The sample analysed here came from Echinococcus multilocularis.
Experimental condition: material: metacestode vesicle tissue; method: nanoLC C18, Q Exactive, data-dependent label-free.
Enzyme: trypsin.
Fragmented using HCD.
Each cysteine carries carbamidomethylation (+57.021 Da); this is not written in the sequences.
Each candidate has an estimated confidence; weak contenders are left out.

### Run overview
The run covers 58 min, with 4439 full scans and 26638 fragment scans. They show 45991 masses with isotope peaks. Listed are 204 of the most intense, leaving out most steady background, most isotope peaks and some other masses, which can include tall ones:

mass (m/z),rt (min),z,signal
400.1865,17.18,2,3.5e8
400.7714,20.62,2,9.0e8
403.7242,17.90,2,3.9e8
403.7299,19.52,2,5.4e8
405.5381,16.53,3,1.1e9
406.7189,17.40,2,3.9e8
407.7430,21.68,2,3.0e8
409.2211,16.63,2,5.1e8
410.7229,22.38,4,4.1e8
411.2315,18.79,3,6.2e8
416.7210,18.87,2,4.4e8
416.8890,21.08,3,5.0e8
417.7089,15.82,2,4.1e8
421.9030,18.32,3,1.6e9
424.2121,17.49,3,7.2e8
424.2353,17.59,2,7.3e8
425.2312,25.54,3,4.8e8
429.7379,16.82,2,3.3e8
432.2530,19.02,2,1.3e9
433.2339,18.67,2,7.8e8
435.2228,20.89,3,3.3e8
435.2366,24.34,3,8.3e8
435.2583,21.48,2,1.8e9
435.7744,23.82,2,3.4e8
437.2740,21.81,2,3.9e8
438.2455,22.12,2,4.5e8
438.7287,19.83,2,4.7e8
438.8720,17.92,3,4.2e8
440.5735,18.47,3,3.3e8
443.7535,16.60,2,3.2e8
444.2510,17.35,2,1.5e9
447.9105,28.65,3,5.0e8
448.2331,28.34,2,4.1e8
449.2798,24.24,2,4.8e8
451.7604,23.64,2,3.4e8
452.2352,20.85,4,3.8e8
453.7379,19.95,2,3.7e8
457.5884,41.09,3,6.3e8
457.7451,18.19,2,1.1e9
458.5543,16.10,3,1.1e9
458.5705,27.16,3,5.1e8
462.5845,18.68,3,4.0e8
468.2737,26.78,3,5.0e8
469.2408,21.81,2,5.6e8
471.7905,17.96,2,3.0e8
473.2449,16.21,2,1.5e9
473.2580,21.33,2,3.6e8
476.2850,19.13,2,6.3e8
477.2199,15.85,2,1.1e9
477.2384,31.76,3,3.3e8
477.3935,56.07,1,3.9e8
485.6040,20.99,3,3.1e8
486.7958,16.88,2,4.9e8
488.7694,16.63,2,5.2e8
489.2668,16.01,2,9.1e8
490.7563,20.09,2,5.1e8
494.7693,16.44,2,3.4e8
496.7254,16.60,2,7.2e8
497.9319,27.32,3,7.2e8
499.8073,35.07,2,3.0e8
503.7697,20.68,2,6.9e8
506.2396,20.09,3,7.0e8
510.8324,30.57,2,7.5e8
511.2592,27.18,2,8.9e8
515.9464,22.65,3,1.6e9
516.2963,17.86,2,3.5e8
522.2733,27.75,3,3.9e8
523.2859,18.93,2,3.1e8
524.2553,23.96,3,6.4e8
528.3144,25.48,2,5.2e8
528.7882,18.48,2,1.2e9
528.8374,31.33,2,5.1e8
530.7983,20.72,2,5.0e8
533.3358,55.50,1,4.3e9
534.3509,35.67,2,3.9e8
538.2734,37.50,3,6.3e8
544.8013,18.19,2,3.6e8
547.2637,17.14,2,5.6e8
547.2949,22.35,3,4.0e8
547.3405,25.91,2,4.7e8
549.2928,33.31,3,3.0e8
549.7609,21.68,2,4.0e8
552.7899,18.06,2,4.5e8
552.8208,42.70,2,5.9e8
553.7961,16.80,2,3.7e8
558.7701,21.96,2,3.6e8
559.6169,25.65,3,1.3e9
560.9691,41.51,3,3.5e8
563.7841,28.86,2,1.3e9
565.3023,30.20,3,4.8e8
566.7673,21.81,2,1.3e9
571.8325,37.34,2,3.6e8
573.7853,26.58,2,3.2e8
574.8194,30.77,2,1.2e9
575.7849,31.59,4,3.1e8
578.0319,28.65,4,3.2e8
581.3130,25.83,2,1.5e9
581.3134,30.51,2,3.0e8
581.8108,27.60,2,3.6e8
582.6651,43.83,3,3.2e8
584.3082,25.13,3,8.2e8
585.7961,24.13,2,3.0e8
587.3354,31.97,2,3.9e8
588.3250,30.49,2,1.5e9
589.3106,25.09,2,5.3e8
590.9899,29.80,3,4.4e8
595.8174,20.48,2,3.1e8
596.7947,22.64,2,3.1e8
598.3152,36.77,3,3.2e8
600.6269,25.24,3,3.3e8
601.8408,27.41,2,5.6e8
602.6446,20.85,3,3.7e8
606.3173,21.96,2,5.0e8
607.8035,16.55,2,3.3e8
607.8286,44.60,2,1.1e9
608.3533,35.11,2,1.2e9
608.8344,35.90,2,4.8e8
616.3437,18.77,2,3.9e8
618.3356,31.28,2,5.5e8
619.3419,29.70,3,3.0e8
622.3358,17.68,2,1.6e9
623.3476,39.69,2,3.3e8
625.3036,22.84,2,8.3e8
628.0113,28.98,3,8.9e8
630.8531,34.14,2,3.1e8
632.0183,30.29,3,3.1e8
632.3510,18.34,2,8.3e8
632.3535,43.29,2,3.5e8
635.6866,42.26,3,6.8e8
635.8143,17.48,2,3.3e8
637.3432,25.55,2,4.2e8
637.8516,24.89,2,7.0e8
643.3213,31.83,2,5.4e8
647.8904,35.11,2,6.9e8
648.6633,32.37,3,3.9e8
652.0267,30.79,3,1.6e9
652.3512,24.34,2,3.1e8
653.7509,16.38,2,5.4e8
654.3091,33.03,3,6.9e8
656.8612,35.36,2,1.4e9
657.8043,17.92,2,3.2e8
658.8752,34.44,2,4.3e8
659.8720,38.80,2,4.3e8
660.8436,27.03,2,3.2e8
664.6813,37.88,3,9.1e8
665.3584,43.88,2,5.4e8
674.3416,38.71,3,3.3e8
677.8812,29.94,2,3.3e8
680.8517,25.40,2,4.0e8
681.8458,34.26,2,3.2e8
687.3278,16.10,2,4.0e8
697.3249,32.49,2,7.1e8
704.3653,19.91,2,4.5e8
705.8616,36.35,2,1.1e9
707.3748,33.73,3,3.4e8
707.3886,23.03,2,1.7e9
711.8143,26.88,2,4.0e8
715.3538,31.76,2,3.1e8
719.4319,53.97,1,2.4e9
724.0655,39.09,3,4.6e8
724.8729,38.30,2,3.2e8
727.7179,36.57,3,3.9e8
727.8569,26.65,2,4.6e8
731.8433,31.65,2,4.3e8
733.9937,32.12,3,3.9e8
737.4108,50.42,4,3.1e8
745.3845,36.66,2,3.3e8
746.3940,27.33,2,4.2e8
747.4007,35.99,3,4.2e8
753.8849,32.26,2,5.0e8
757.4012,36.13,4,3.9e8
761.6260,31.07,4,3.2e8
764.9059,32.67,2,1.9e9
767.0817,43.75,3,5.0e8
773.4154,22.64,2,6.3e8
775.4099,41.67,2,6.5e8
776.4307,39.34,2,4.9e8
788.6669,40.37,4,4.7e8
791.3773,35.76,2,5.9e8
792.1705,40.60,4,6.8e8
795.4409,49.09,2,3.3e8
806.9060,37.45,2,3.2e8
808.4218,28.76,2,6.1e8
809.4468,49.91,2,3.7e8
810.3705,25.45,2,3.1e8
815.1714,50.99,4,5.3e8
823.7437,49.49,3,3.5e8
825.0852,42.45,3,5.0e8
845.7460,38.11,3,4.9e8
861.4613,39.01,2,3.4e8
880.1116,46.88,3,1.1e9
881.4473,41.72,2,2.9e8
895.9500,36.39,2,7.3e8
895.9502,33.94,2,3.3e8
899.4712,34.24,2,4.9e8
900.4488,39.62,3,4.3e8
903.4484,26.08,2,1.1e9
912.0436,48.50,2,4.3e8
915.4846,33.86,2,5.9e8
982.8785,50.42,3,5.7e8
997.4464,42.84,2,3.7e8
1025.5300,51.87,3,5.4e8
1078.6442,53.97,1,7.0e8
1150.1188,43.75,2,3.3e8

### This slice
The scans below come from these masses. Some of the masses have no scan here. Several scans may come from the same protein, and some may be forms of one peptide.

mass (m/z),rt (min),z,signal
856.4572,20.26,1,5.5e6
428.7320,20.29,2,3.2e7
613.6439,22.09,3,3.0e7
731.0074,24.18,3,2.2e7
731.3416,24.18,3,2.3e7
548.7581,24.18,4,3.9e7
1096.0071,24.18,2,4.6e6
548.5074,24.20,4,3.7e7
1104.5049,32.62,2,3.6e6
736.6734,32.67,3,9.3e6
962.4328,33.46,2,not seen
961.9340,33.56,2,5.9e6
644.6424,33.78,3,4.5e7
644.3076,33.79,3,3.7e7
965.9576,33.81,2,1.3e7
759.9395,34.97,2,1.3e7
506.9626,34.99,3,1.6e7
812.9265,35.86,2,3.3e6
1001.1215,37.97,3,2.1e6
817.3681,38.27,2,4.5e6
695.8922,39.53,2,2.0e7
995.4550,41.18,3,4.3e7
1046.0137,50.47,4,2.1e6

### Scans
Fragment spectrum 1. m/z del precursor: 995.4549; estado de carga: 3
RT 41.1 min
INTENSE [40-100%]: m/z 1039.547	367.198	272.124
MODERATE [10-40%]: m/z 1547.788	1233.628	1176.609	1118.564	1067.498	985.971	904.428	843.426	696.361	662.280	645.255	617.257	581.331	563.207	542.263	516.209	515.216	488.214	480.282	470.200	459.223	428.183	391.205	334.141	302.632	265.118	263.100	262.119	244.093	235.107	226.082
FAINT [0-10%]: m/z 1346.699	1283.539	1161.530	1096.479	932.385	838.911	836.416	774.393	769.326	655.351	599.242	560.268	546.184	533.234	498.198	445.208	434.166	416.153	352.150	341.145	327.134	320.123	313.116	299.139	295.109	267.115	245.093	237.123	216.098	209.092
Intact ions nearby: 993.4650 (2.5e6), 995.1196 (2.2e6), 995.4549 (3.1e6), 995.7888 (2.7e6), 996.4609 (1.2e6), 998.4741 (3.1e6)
Ion assignments: {"y3": 367.198, "y4": 480.282, "y5": 581.331, "y6": 696.361, "y7": 843.426, "y9": 1039.547, "y10": 1176.609, "y11": 1233.628, "y12": 1346.699, "y14": 1547.788, "y14^2": 774.393, "y15^2": 838.911, "y16^2": 904.428, "y17^2": 985.971, "y18^2": 1067.498, "y20^2": 1161.530, "b3": 272.124, "b5": 533.234, "b6": 662.280, "b5-NH3": 516.209, "b6-NH3": 645.255, "internal NE-CO": 216.098, "internal NE-H2O": 226.082, "internal TY-CO": 237.123, "internal NE": 244.093, "internal FN": 262.119, "internal TY": 265.118, "internal YM-CO": 267.115, "internal YM": 295.109, "internal YY-CO": 299.139, "internal GDF": 320.123, "internal YY": 327.134, "internal STY-H2O": 334.141, "internal STY": 352.150, "internal TYY": 428.183, "internal GDFN": 434.166, "internal PVFD": 459.223, "internal STYY": 515.216, "internal PVFDT": 560.268}
Likeliest peptide: VGDFNESTYYMESNLGHPVFDTIYGK picked at isotope +1, 99%

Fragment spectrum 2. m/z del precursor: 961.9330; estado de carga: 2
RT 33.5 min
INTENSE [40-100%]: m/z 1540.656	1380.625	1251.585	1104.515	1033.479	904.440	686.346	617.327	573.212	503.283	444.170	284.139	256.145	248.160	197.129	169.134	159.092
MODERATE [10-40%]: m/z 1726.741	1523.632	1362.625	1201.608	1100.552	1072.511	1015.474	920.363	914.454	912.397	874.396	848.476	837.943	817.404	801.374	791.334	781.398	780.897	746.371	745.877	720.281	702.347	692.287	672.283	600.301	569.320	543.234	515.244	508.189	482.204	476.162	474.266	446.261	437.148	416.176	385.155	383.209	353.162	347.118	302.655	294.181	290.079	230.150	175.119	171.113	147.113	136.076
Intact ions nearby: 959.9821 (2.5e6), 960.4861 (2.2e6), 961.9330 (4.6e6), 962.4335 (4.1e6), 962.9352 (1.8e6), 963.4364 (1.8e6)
Ion assignments: {"y1": 147.113, "y2": 248.160, "y4": 446.261, "y5": 503.283, "y6": 617.327, "y7": 746.371, "y8": 817.404, "y9": 904.440, "y10": 1033.479, "y11": 1104.515, "y12": 1251.585, "y13": 1380.625, "y14": 1540.656, "y15": 1726.741, "y16^2": 912.397, "b2": 197.129, "b3": 383.209, "b4": 543.234, "b5": 672.283, "y2-H2O": 230.150, "y6-NH3": 600.301, "y10-H2O": 1015.474, "y13-H2O": 1362.625, "y14-NH3": 1523.632, "a2": 169.134, "a4": 515.244, "internal PW-CO": 256.145, "internal PW": 284.139, "internal CE": 290.079, "internal WC": 347.118, "internal CEF": 437.148, "internal PWC": 444.170, "internal WCE": 476.162, "internal CEFA": 508.189, "internal PWCE": 573.212, "internal PWCEF": 720.281, "immonium W": 159.092}
Likeliest peptide: VPWCEFAESAENGPTTK, 99%

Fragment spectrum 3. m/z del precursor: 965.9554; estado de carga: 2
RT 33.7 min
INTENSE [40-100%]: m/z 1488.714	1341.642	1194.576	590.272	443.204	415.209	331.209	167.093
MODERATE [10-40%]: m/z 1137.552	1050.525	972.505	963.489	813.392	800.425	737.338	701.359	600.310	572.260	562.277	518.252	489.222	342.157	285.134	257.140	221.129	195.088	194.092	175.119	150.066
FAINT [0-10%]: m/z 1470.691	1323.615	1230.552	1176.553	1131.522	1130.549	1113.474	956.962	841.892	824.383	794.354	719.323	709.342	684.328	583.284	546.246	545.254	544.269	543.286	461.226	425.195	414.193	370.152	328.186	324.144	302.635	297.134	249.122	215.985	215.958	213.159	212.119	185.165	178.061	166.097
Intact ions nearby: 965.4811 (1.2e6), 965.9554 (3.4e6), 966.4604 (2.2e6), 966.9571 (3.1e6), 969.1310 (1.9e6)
Ion assignments: {"y1": 175.119, "y3": 331.209, "y5": 543.286, "y6": 600.310, "y7": 701.359, "y8": 800.425, "y9": 963.489, "y10": 1050.525, "y11": 1137.552, "y12": 1194.576, "y13": 1341.642, "y14": 1488.714, "y15^2": 813.392, "y16^2": 841.892, "b2": 249.122, "b4": 443.204, "b5": 590.272, "b6": 737.338, "b7": 794.354, "b11": 1230.552, "y6-NH3": 583.284, "y7-NH3": 684.328, "y12-H2O": 1176.553, "y14-H2O": 1470.691, "b4-H2O": 425.195, "b5-H2O": 572.260, "b6-H2O": 719.323, "b10-H2O": 1113.474, "a2": 221.129, "a4": 415.209, "a5": 562.277, "a6": 709.342, "precursor-H2O^2": 956.962, "internal GH-CO": 167.093, "internal GH": 195.088, "internal HF-CO": 257.140, "internal HF": 285.134, "internal FGH": 342.157, "internal FGHF": 489.222}
Likeliest peptide: TFGHFFGSSYVTGPDGVR, 99%

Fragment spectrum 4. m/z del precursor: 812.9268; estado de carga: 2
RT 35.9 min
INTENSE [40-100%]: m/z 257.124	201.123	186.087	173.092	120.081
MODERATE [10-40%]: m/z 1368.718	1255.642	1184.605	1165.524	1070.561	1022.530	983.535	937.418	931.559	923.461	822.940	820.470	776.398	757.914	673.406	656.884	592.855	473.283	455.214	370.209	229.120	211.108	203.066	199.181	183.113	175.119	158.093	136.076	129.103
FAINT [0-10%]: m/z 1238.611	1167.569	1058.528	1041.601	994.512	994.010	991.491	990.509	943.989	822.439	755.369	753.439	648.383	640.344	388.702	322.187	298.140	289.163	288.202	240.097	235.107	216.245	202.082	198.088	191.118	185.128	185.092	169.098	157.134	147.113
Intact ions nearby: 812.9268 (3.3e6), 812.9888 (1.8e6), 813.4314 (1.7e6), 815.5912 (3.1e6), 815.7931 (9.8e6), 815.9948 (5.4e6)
Ion assignments: {"y1": 175.119, "y2": 289.163, "y4": 473.283, "y6": 673.406, "y7": 820.470, "y8": 983.535, "y9": 1070.561, "y10": 1184.605, "y11": 1255.642, "y12": 1368.718, "b2": 186.087, "b3": 257.124, "b4": 370.209, "y10-NH3": 1167.569, "y11-NH3": 1238.611, "b3-NH3": 240.097, "a2": 158.093, "internal AI-CO": 157.134, "internal TV-H2O": 183.113, "internal AI": 185.128, "internal TV": 201.123, "internal NS": 202.082, "immonium F": 120.081, "immonium Y": 136.076}
Likeliest peptide: NAAIANSYFTVAINR, 99%

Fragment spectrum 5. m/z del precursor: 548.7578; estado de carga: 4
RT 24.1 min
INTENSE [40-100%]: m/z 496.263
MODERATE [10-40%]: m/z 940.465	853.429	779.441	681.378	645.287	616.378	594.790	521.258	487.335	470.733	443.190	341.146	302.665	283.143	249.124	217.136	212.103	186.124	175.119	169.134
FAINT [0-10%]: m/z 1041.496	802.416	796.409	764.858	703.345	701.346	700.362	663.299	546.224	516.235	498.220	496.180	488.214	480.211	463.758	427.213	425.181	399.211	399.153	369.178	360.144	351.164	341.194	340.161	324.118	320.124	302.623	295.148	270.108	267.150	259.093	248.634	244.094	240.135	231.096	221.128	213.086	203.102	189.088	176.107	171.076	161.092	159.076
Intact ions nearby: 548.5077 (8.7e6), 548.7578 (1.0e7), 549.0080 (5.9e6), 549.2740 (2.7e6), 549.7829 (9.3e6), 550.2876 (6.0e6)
Ion assignments: {"y1": 175.119, "y3": 399.211, "y4": 496.263, "y4^2": 248.634, "y6": 681.378, "y6^2": 341.194, "y7": 796.409, "y8": 853.429, "y8^2": 427.213, "y9": 940.465, "y9^2": 470.733, "y10": 1041.496, "y10^2": 521.258, "y11^2": 594.790, "y14^2": 764.858, "y17^3": 645.287, "b5": 516.235, "b6": 663.299, "y2-NH3": 295.148, "b3-H2O": 240.135, "b4-H2O": 369.178, "b5-H2O": 498.220, "internal GT": 159.076, "internal TS-CO": 161.092, "internal TS-H2O": 171.076, "internal GK": 186.124, "internal TS": 189.088, "internal TE-CO": 203.102, "internal PN": 212.103, "internal TE-H2O": 213.086, "internal FT-CO": 221.128, "internal TE": 231.096, "internal NE": 244.094, "internal FT": 249.124, "internal EE": 259.093, "internal PNE": 341.146, "internal EFPN": 488.214}
Likeliest peptide: VGTEEFPNEFTSGDGKPSHR picked at isotope +1, 99%

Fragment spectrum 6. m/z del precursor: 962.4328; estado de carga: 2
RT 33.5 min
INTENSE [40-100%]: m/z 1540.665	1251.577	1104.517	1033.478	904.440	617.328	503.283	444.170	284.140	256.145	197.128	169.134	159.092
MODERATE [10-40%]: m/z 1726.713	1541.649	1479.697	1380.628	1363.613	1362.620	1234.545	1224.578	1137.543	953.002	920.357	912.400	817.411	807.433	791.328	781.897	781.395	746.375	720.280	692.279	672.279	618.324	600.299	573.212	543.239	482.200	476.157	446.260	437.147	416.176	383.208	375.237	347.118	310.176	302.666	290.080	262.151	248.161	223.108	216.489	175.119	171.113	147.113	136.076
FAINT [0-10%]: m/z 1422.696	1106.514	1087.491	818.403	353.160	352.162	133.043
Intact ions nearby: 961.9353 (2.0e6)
Ion assignments: {"y1": 147.113, "y2": 248.161, "y4": 446.260, "y5": 503.283, "y6": 617.328, "y7": 746.375, "y8": 817.411, "y9": 904.440, "y10": 1033.478, "y11": 1104.517, "y12": 1251.577, "y13": 1380.628, "y14": 1540.665, "y15": 1726.713, "y16^2": 912.400, "b2": 197.128, "b3": 383.208, "b4": 543.239, "b5": 672.279, "y6-NH3": 600.299, "y11-NH3": 1087.491, "y12-NH3": 1234.545, "y13-H2O": 1362.620, "y13-NH3": 1363.613, "a2": 169.134, "internal PW-CO": 256.145, "internal PW": 284.140, "internal CE": 290.080, "internal WC": 347.118, "internal CEF": 437.147, "internal PWC": 444.170, "internal WCE": 476.157, "internal PWCE": 573.212, "internal PWCEF": 720.280, "immonium C(cam)": 133.043, "immonium W": 159.092}
Likeliest peptide: VPWCEFAESAENGPTTK picked at isotope +1, 99%

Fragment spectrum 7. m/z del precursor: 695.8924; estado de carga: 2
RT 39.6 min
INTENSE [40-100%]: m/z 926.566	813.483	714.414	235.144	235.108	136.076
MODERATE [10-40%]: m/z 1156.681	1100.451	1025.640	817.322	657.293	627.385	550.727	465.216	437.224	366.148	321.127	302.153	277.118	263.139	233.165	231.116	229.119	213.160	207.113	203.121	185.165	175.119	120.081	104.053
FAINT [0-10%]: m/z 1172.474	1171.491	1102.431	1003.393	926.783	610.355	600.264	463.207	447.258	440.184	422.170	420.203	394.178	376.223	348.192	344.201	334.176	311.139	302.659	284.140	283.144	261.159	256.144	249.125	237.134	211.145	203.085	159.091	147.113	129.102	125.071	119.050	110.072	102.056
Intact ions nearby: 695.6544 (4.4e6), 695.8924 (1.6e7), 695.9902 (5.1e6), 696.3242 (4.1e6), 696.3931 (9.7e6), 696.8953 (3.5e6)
Ion assignments: {"y1": 175.119, "y5": 627.385, "y6": 714.414, "y7": 813.483, "y8": 926.566, "y9": 1025.640, "y10": 1156.681, "b2": 235.108, "b3": 366.148, "b4": 465.216, "y5-NH3": 610.355, "a2": 207.113, "a4": 437.224, "internal VI-CO": 185.165, "internal AM": 203.085, "internal MV-CO": 203.121, "internal PI": 211.145, "internal VI": 213.160, "internal MV": 231.116, "internal AMV": 302.153, "internal MVI": 344.201, "immonium E": 102.056, "immonium M": 104.053, "immonium Y": 136.076}
Likeliest peptide: YAMVIVSPILER, 99%

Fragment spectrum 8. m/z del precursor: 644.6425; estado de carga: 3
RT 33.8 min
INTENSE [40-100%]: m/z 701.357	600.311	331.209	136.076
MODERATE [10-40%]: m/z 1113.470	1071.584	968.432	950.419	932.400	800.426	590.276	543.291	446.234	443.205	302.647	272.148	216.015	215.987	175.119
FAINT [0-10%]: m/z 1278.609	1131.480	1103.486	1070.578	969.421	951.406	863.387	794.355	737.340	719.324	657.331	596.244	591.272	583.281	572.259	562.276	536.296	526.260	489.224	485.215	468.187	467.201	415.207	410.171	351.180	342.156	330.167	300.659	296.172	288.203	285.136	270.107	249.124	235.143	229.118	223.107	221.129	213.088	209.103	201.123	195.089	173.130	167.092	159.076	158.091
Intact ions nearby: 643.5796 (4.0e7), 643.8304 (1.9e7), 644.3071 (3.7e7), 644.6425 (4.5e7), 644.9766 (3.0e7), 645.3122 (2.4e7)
Ion assignments: {"y1": 175.119, "y3": 331.209, "y4": 446.234, "y5": 543.291, "y5^2": 272.148, "y6": 600.311, "y6^2": 300.659, "y7": 701.357, "y7^2": 351.180, "y8": 800.426, "b2": 249.124, "b4": 443.205, "b5": 590.276, "b6": 737.340, "b7": 794.355, "b9": 968.432, "b10": 1131.480, "y1-NH3": 158.091, "y5-NH3": 526.260, "y6-NH3": 583.281, "b5-H2O": 572.259, "b6-H2O": 719.324, "b8-H2O": 863.387, "b9-H2O": 950.419, "b10-H2O": 1113.470, "a2": 221.129, "a4": 415.207, "a5": 562.276, "internal TG": 159.076, "internal GH-CO": 167.092, "internal VT-CO": 173.130, "internal GH": 195.089, "internal VT": 201.123, "internal PD": 213.088, "internal GPD": 270.107, "internal HF": 285.136, "internal FGH": 342.156, "internal FGHF": 489.224, "immonium Y": 136.076}
Likeliest peptide: TFGHFFGSSYVTGPDGVR picked at isotope +1, 99%

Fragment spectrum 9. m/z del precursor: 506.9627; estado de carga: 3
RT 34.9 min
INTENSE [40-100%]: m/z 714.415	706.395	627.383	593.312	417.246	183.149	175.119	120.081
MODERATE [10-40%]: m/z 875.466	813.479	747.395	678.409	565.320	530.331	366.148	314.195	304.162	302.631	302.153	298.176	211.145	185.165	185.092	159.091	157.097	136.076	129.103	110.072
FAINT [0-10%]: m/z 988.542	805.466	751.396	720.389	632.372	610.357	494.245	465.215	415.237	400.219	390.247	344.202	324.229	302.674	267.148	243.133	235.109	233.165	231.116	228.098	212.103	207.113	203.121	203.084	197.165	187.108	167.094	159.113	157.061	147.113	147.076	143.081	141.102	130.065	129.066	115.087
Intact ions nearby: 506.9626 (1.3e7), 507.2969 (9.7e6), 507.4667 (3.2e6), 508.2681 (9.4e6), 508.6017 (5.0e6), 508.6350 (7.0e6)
Relative to scan 7, this peptide measures about 128.10 Da heavier. The peaks in common include scan 7's y1, y5, y6 and y7. Shifted by that mass: that scan's b3 to 494.245 (b4 here), b4 to 593.312 (b5 here).
Ion assignments: {"y1": 175.119, "y2": 304.162, "y3": 417.246, "y4": 530.331, "y5": 627.383, "y5^2": 314.195, "y6": 714.415, "y7": 813.479, "b4": 494.245, "b5": 593.312, "b6": 706.395, "b7": 805.466, "y3-NH3": 400.219, "y5-NH3": 610.357, "b8-NH3": 875.466, "a5": 565.320, "internal SP-CO": 157.097, "internal VS-CO": 159.113, "internal PI-CO": 183.149, "internal SP": 185.092, "internal VS": 187.108, "internal AM": 203.084, "internal MV-CO": 203.121, "internal YA-CO": 207.113, "internal PI": 211.145, "internal MV": 231.116, "internal YA": 235.109, "internal LE": 243.133, "internal SPI": 298.176, "internal AMV": 302.153, "internal PIL": 324.229, "internal MVI": 344.202, "internal YAM": 366.148, "internal AMVI": 415.237, "internal YAMV": 465.215, "immonium Y": 136.076}
Likeliest peptide: KYAMVIVSPILER, 99%

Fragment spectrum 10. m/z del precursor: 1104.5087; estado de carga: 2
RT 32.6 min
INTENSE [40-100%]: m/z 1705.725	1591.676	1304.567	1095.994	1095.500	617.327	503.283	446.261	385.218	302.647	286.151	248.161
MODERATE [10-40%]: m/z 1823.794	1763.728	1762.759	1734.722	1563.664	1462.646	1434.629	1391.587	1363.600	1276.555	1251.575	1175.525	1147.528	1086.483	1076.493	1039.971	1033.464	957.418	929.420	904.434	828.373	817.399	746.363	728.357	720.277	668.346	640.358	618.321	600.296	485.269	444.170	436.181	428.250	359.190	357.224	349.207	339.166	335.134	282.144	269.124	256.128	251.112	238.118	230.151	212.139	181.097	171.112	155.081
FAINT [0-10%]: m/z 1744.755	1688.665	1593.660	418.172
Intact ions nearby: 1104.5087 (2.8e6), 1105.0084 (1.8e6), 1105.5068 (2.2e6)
Relative to scan 2, the neutral mass is about 285.15 Da heavier. Recurring here: scan 2's y4, y5, y6, y7, y8, y9, y10 and y12. Shifted by that mass: that scan's b3 to 668.346 (b5 here), b4 to 828.373 (b6 here), b5 to 957.418 (b7 here).
Ion assignments: {"y2": 248.161, "y3": 349.207, "y4": 446.261, "y5": 503.283, "y6": 617.327, "y7": 746.363, "y8": 817.399, "y9": 904.434, "y10": 1033.464, "y12": 1251.575, "y16": 1823.794, "y18^2": 1039.971, "b2": 286.151, "b3": 385.218, "b5": 668.346, "b6": 828.373, "b7": 957.418, "b9": 1175.525, "b10": 1304.567, "b11": 1391.587, "b12": 1462.646, "b13": 1591.676, "b14": 1705.725, "b15": 1762.759, "y2-H2O": 230.151, "y4-H2O": 428.250, "y5-H2O": 485.269, "y6-NH3": 600.296, "y7-H2O": 728.357, "y13-NH3": 1363.600, "b2-NH3": 269.124, "b8-H2O": 1086.483, "b15-H2O": 1744.755, "a3": 357.224, "a5": 640.358, "a7": 929.420, "a9": 1147.528, "precursor-H2O^2": 1095.500, "precursor-NH3^2": 1095.994, "internal GP": 155.081, "internal GPT-H2O": 238.118, "internal GPT": 256.128, "internal PWC": 444.170, "internal PWCEF": 720.277}
Likeliest peptide: ERVPWCEFAESAENGPTTK, 99%

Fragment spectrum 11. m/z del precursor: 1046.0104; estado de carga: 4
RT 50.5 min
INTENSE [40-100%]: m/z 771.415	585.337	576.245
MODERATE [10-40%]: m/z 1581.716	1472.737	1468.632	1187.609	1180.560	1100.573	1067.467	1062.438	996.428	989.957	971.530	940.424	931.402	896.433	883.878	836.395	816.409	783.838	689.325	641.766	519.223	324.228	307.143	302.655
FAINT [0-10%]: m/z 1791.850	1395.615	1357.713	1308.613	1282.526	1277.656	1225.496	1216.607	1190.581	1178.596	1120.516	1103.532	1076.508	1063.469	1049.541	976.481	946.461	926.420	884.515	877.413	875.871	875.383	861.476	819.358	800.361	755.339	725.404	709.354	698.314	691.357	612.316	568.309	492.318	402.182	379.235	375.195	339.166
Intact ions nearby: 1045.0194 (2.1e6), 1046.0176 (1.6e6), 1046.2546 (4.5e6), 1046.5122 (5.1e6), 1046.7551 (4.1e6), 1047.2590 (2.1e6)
Ion assignments: {"y3": 375.195, "y5": 585.337, "y6": 771.415, "y8": 971.530, "y9": 1100.573, "y10": 1187.609, "y12": 1357.713, "y13": 1472.737, "b6": 800.361, "b7": 931.402, "b8": 1062.438, "b9": 1225.496, "b10": 1282.526, "b10^2": 641.766, "b11": 1395.615, "b11^2": 698.314, "b12^2": 755.339, "b13^2": 783.838, "b14^2": 819.358, "b15^2": 883.878, "b16^2": 940.424, "b17^2": 989.957, "b19^2": 1120.516, "y5-NH3": 568.309}
Likeliest peptide: HHPQNWMMYGLNGAEIVFNPSATIDGLSESLWPIEAR, 99%

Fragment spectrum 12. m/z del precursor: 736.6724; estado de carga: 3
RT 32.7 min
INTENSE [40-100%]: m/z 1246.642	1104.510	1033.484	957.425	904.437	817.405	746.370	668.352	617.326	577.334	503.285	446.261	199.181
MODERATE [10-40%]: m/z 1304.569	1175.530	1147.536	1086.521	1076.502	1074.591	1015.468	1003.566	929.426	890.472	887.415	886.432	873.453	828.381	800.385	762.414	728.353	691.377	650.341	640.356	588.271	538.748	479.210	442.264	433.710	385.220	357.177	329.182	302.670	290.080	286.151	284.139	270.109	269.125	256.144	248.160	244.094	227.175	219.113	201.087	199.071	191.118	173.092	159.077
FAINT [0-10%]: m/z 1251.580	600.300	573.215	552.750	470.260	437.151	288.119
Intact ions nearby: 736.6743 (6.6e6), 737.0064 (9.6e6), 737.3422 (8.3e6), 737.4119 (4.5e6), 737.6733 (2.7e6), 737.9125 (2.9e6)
Same neutral mass as scan 10, in a different charge state and at about the same time. The peaks in common include that scan's y4, y5, y6, y7, y8, y9, y10 and y12.
Ion assignments: {"y2": 248.160, "y4": 446.261, "y5": 503.285, "y6": 617.326, "y7": 746.370, "y8": 817.405, "y9": 904.437, "y10": 1033.484, "y12": 1251.580, "b2": 286.151, "b3": 385.220, "b5": 668.352, "b6": 828.381, "b7": 957.425, "b8^2": 552.750, "b9": 1175.530, "b9^2": 588.271, "b10": 1304.569, "y6-NH3": 600.300, "y7-H2O": 728.353, "y8-NH3": 800.385, "y9-H2O": 886.432, "y9-NH3": 887.415, "y10-H2O": 1015.468, "b2-NH3": 269.125, "b5-H2O": 650.341, "a5": 640.356, "a7": 929.426, "a9": 1147.536, "precursor^2": 1104.510, "internal SA": 159.077, "internal AE-CO": 173.092, "internal FA-CO": 191.118, "internal AE": 201.087, "internal FA": 219.113, "internal EN": 244.094, "internal PW-CO": 256.144, "internal AES-H2O": 270.109, "internal PW": 284.139, "internal AES": 288.119, "internal CE": 290.080, "internal GPTT": 357.177, "internal CEF": 437.151, "internal PWCE": 573.215}
Likeliest peptide: ERVPWCEFAESAENGPTTK, 99%
Further peaks fit a co-eluting peptide: LIGDALQANPGYLK, 2+, precursor 736.91. Ions: b2 227.175, b5 470.260, y5 577.334, y6 691.377, y7 762.414, y8 890.472, y10 1074.591, y12 1246.642

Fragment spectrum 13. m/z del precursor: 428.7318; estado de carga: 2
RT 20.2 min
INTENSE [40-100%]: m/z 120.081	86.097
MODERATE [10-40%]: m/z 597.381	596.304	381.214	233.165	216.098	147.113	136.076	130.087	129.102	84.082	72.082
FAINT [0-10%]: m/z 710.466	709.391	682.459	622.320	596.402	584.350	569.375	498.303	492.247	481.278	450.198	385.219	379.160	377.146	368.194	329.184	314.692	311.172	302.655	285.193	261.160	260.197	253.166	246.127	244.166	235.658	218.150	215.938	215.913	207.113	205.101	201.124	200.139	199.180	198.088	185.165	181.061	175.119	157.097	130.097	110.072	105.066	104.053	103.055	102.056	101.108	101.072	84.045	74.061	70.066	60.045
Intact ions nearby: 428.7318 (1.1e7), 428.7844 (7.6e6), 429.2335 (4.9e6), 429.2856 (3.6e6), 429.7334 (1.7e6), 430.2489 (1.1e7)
Ion assignments: {"y1": 147.113, "y2": 218.150, "y3": 381.214, "y5": 596.304, "y6": 709.391, "b2": 261.160, "y1-H2O": 129.102, "y1-NH3": 130.087, "y2-H2O": 200.139, "y2-NH3": 201.124, "y4-NH3": 492.247, "a2": 233.165, "internal SQ-H2O": 198.088, "internal SQ": 216.098, "internal LSQ-H2O": 311.172, "internal LSQ": 329.184, "internal SQY": 379.160, "internal SQYA": 450.198, "immonium S": 60.045, "immonium Q-NH3": 84.045, "immonium K-NH3": 84.082, "immonium L/I": 86.097, "immonium Q": 101.072, "immonium K": 101.108, "immonium F": 120.081, "immonium Y": 136.076}
Likeliest peptide: FLSQYAK, 98%

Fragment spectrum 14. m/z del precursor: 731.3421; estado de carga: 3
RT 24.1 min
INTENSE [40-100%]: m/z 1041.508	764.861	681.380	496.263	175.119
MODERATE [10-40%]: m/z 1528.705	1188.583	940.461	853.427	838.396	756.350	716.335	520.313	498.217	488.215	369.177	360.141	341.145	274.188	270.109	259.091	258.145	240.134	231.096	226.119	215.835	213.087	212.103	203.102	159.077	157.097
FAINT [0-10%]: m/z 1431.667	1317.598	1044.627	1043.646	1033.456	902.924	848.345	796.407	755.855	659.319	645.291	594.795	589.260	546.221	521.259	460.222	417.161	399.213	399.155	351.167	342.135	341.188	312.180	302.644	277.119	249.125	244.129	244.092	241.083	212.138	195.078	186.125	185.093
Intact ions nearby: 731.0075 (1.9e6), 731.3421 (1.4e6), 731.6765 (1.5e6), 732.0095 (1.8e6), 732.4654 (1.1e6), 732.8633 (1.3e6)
Ion assignments: {"y1": 175.119, "y2": 312.180, "y3": 399.213, "y4": 496.263, "y6": 681.380, "y6^2": 341.188, "y7": 796.407, "y8": 853.427, "y9": 940.461, "y10": 1041.508, "y10^2": 521.259, "y11": 1188.583, "y11^2": 594.795, "y12^2": 659.319, "y13": 1431.667, "y13^2": 716.335, "y14": 1528.705, "y14^2": 764.861, "y15^2": 838.396, "y16^2": 902.924, "b2": 157.097, "b3": 258.145, "y14-H2O^2": 755.855, "y14-NH3^2": 756.350, "b3-H2O": 240.134, "b4-H2O": 369.177, "b5-H2O": 498.217, "b6-H2O": 645.291, "internal GT": 159.077, "internal PS": 185.093, "internal GK": 186.125, "internal TE-CO": 203.102, "internal PN": 212.103, "internal TE-H2O": 213.087, "internal TE": 231.096, "internal EE-H2O": 241.083, "internal NE": 244.092, "internal FT": 249.125, "internal EE": 259.091, "internal EF": 277.119, "internal PNE": 341.145, "internal TEE": 360.141, "internal GTEE": 417.161, "internal EFPN": 488.215, "internal PNEFT": 589.260}
Likeliest peptide: VGTEEFPNEFTSGDGKPSHR picked at isotope +1, 99%

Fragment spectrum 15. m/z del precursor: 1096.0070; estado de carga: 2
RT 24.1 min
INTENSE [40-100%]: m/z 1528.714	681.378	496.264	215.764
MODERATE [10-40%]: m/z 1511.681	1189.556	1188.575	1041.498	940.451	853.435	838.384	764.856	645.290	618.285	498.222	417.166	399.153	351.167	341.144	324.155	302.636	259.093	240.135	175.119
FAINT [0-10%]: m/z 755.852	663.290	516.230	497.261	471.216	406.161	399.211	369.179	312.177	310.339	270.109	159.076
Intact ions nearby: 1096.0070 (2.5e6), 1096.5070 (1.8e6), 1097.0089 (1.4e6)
Ion assignments: {"y1": 175.119, "y2": 312.177, "y3": 399.211, "y4": 496.264, "y6": 681.378, "y8": 853.435, "y9": 940.451, "y10": 1041.498, "y11": 1188.575, "y14": 1528.714, "y14^2": 764.856, "y15^2": 838.384, "b5": 516.230, "b6": 663.290, "y14-NH3": 1511.681, "y14-H2O^2": 755.852, "b3-H2O": 240.135, "b4-H2O": 369.179, "b5-H2O": 498.222, "b6-H2O": 645.290, "internal GT": 159.076, "internal EE": 259.093, "internal PNE": 341.144, "internal EEF": 406.161}
Likeliest peptide: VGTEEFPNEFTSGDGKPSHR, 99%

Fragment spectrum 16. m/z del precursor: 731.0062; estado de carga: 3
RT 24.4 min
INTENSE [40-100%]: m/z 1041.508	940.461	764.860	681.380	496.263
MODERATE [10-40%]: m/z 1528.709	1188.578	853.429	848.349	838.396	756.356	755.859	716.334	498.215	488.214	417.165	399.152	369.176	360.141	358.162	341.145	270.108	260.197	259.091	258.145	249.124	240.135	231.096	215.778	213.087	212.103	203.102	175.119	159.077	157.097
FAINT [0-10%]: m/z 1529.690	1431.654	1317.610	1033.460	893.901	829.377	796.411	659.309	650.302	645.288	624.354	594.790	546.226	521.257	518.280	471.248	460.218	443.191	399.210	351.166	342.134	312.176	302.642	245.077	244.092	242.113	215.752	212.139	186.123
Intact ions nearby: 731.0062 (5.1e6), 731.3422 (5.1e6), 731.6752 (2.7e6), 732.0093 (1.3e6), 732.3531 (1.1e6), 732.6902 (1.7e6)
The same neutral mass as scan 15, in a different charge state and at about the same time. The peaks in common include that scan's y6, y8, y9, y10, y11, y14, y14^2 and y15^2.
Ion assignments: {"y1": 175.119, "y2": 312.176, "y3": 399.210, "y4": 496.263, "y5": 624.354, "y6": 681.380, "y7": 796.411, "y8": 853.429, "y9": 940.461, "y10": 1041.508, "y10^2": 521.257, "y11": 1188.578, "y11^2": 594.790, "y12": 1317.610, "y12^2": 659.309, "y13": 1431.654, "y13^2": 716.334, "y14": 1528.709, "y14^2": 764.860, "y15^2": 838.396, "b2": 157.097, "b3": 258.145, "y12-H2O^2": 650.302, "y14-H2O^2": 755.859, "b3-H2O": 240.135, "b4-H2O": 369.176, "b5-H2O": 498.215, "b6-H2O": 645.288, "internal GT": 159.077, "internal GK": 186.123, "internal TE-CO": 203.102, "internal PN": 212.103, "internal TE-H2O": 213.087, "internal TE": 231.096, "internal NE": 244.092, "internal FT": 249.124, "internal EE": 259.091, "internal PNE": 341.145, "internal TEE": 360.141, "internal GTEE": 417.165, "internal EFPN": 488.214, "y14-H2O^2 M+1": 756.356}
Likeliest peptide: VGTEEFPNEFTSGDGKPSHR, 99%

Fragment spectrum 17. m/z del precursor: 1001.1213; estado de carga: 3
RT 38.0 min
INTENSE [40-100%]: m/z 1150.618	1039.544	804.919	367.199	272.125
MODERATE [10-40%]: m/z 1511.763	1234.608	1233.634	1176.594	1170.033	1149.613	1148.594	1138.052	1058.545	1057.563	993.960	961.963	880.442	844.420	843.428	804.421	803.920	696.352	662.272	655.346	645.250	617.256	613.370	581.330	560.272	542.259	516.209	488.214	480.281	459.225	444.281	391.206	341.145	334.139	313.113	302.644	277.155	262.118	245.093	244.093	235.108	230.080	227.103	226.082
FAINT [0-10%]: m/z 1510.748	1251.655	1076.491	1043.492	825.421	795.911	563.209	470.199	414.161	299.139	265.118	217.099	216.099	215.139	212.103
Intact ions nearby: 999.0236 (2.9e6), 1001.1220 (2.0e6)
Ion assignments: {"y3": 367.199, "y4": 480.281, "y5": 581.330, "y6": 696.352, "y7": 843.428, "y9": 1039.544, "y10": 1176.594, "y11": 1233.634, "y17^2": 993.960, "b3": 272.125, "b6": 662.272, "y7-H2O": 825.421, "y17-CH4SO^2": 961.963, "b5-NH3": 516.209, "b6-NH3": 645.250, "internal GHPV": 391.206, "internal PVFD": 459.225, "internal PVFDT": 560.272}
Likeliest peptide: VGDFNESTYYM[+15.9949]ESNLGHPVFDTIYGK picked at isotope +2, 90%

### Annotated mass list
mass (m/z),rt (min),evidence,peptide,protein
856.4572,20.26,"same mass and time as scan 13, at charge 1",FLSQYAK,Beta-ureidopropionase (A0A068XZC7)
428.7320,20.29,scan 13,FLSQYAK,Beta-ureidopropionase (A0A068XZC7)
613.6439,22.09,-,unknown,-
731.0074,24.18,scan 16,VGTEEFPNEFTSGDGKPSHR,Beta-ureidopropionase (A0A068XZC7)
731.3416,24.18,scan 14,VGTEEFPNEFTSGDGKPSHR picked at isotope +1,Beta-ureidopropionase (A0A068XZC7)
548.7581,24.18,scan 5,VGTEEFPNEFTSGDGKPSHR picked at isotope +1,Beta-ureidopropionase (A0A068XZC7)
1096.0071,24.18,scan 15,VGTEEFPNEFTSGDGKPSHR,Beta-ureidopropionase (A0A068XZC7)
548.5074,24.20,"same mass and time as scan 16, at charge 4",VGTEEFPNEFTSGDGKPSHR,Beta-ureidopropionase (A0A068XZC7)
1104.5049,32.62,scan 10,ERVPWCEFAESAENGPTTK,Beta-ureidopropionase (A0A068XZC7)
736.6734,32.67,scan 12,ERVPWCEFAESAENGPTTK,Beta-ureidopropionase (A0A068XZC7)
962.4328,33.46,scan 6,VPWCEFAESAENGPTTK picked at isotope +1,Beta-ureidopropionase (A0A068XZC7)
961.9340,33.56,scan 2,VPWCEFAESAENGPTTK,Beta-ureidopropionase (A0A068XZC7)
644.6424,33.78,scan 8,TFGHFFGSSYVTGPDGVR picked at isotope +1,Beta-ureidopropionase (A0A068XZC7)
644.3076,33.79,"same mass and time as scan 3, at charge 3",TFGHFFGSSYVTGPDGVR,Beta-ureidopropionase (A0A068XZC7)
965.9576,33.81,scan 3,TFGHFFGSSYVTGPDGVR,Beta-ureidopropionase (A0A068XZC7)
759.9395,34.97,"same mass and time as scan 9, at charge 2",KYAMVIVSPILER,Beta-ureidopropionase (A0A068XZC7)
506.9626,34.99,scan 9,KYAMVIVSPILER,Beta-ureidopropionase (A0A068XZC7)
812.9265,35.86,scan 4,NAAIANSYFTVAINR,Beta-ureidopropionase (A0A068XZC7)
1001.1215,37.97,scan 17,VGDFNESTYYM[+15.9949]ESNLGHPVFDTIYGK picked at isotope +2,Beta-ureidopropionase (A0A068XZC7)
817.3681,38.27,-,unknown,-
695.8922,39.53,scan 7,YAMVIVSPILER,Beta-ureidopropionase (A0A068XZC7)
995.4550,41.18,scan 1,VGDFNESTYYMESNLGHPVFDTIYGK picked at isotope +1,Beta-ureidopropionase (A0A068XZC7)
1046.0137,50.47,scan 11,HHPQNWMMYGLNGAEIVFNPSATIDGLSESLWPIEAR,Beta-ureidopropionase (A0A068XZC7)

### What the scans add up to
- Scans 1, 2, 3, 4, 5, 6, 7, 8, 9, 10, 11, 12, 13, 14, 15, 16 and 17: 10 peptides of Beta-ureidopropionase (EmuJ_000482700, A0A068XZC7). These scans cover residues 126-164, 197-222 and 232-321 of its 377 residues.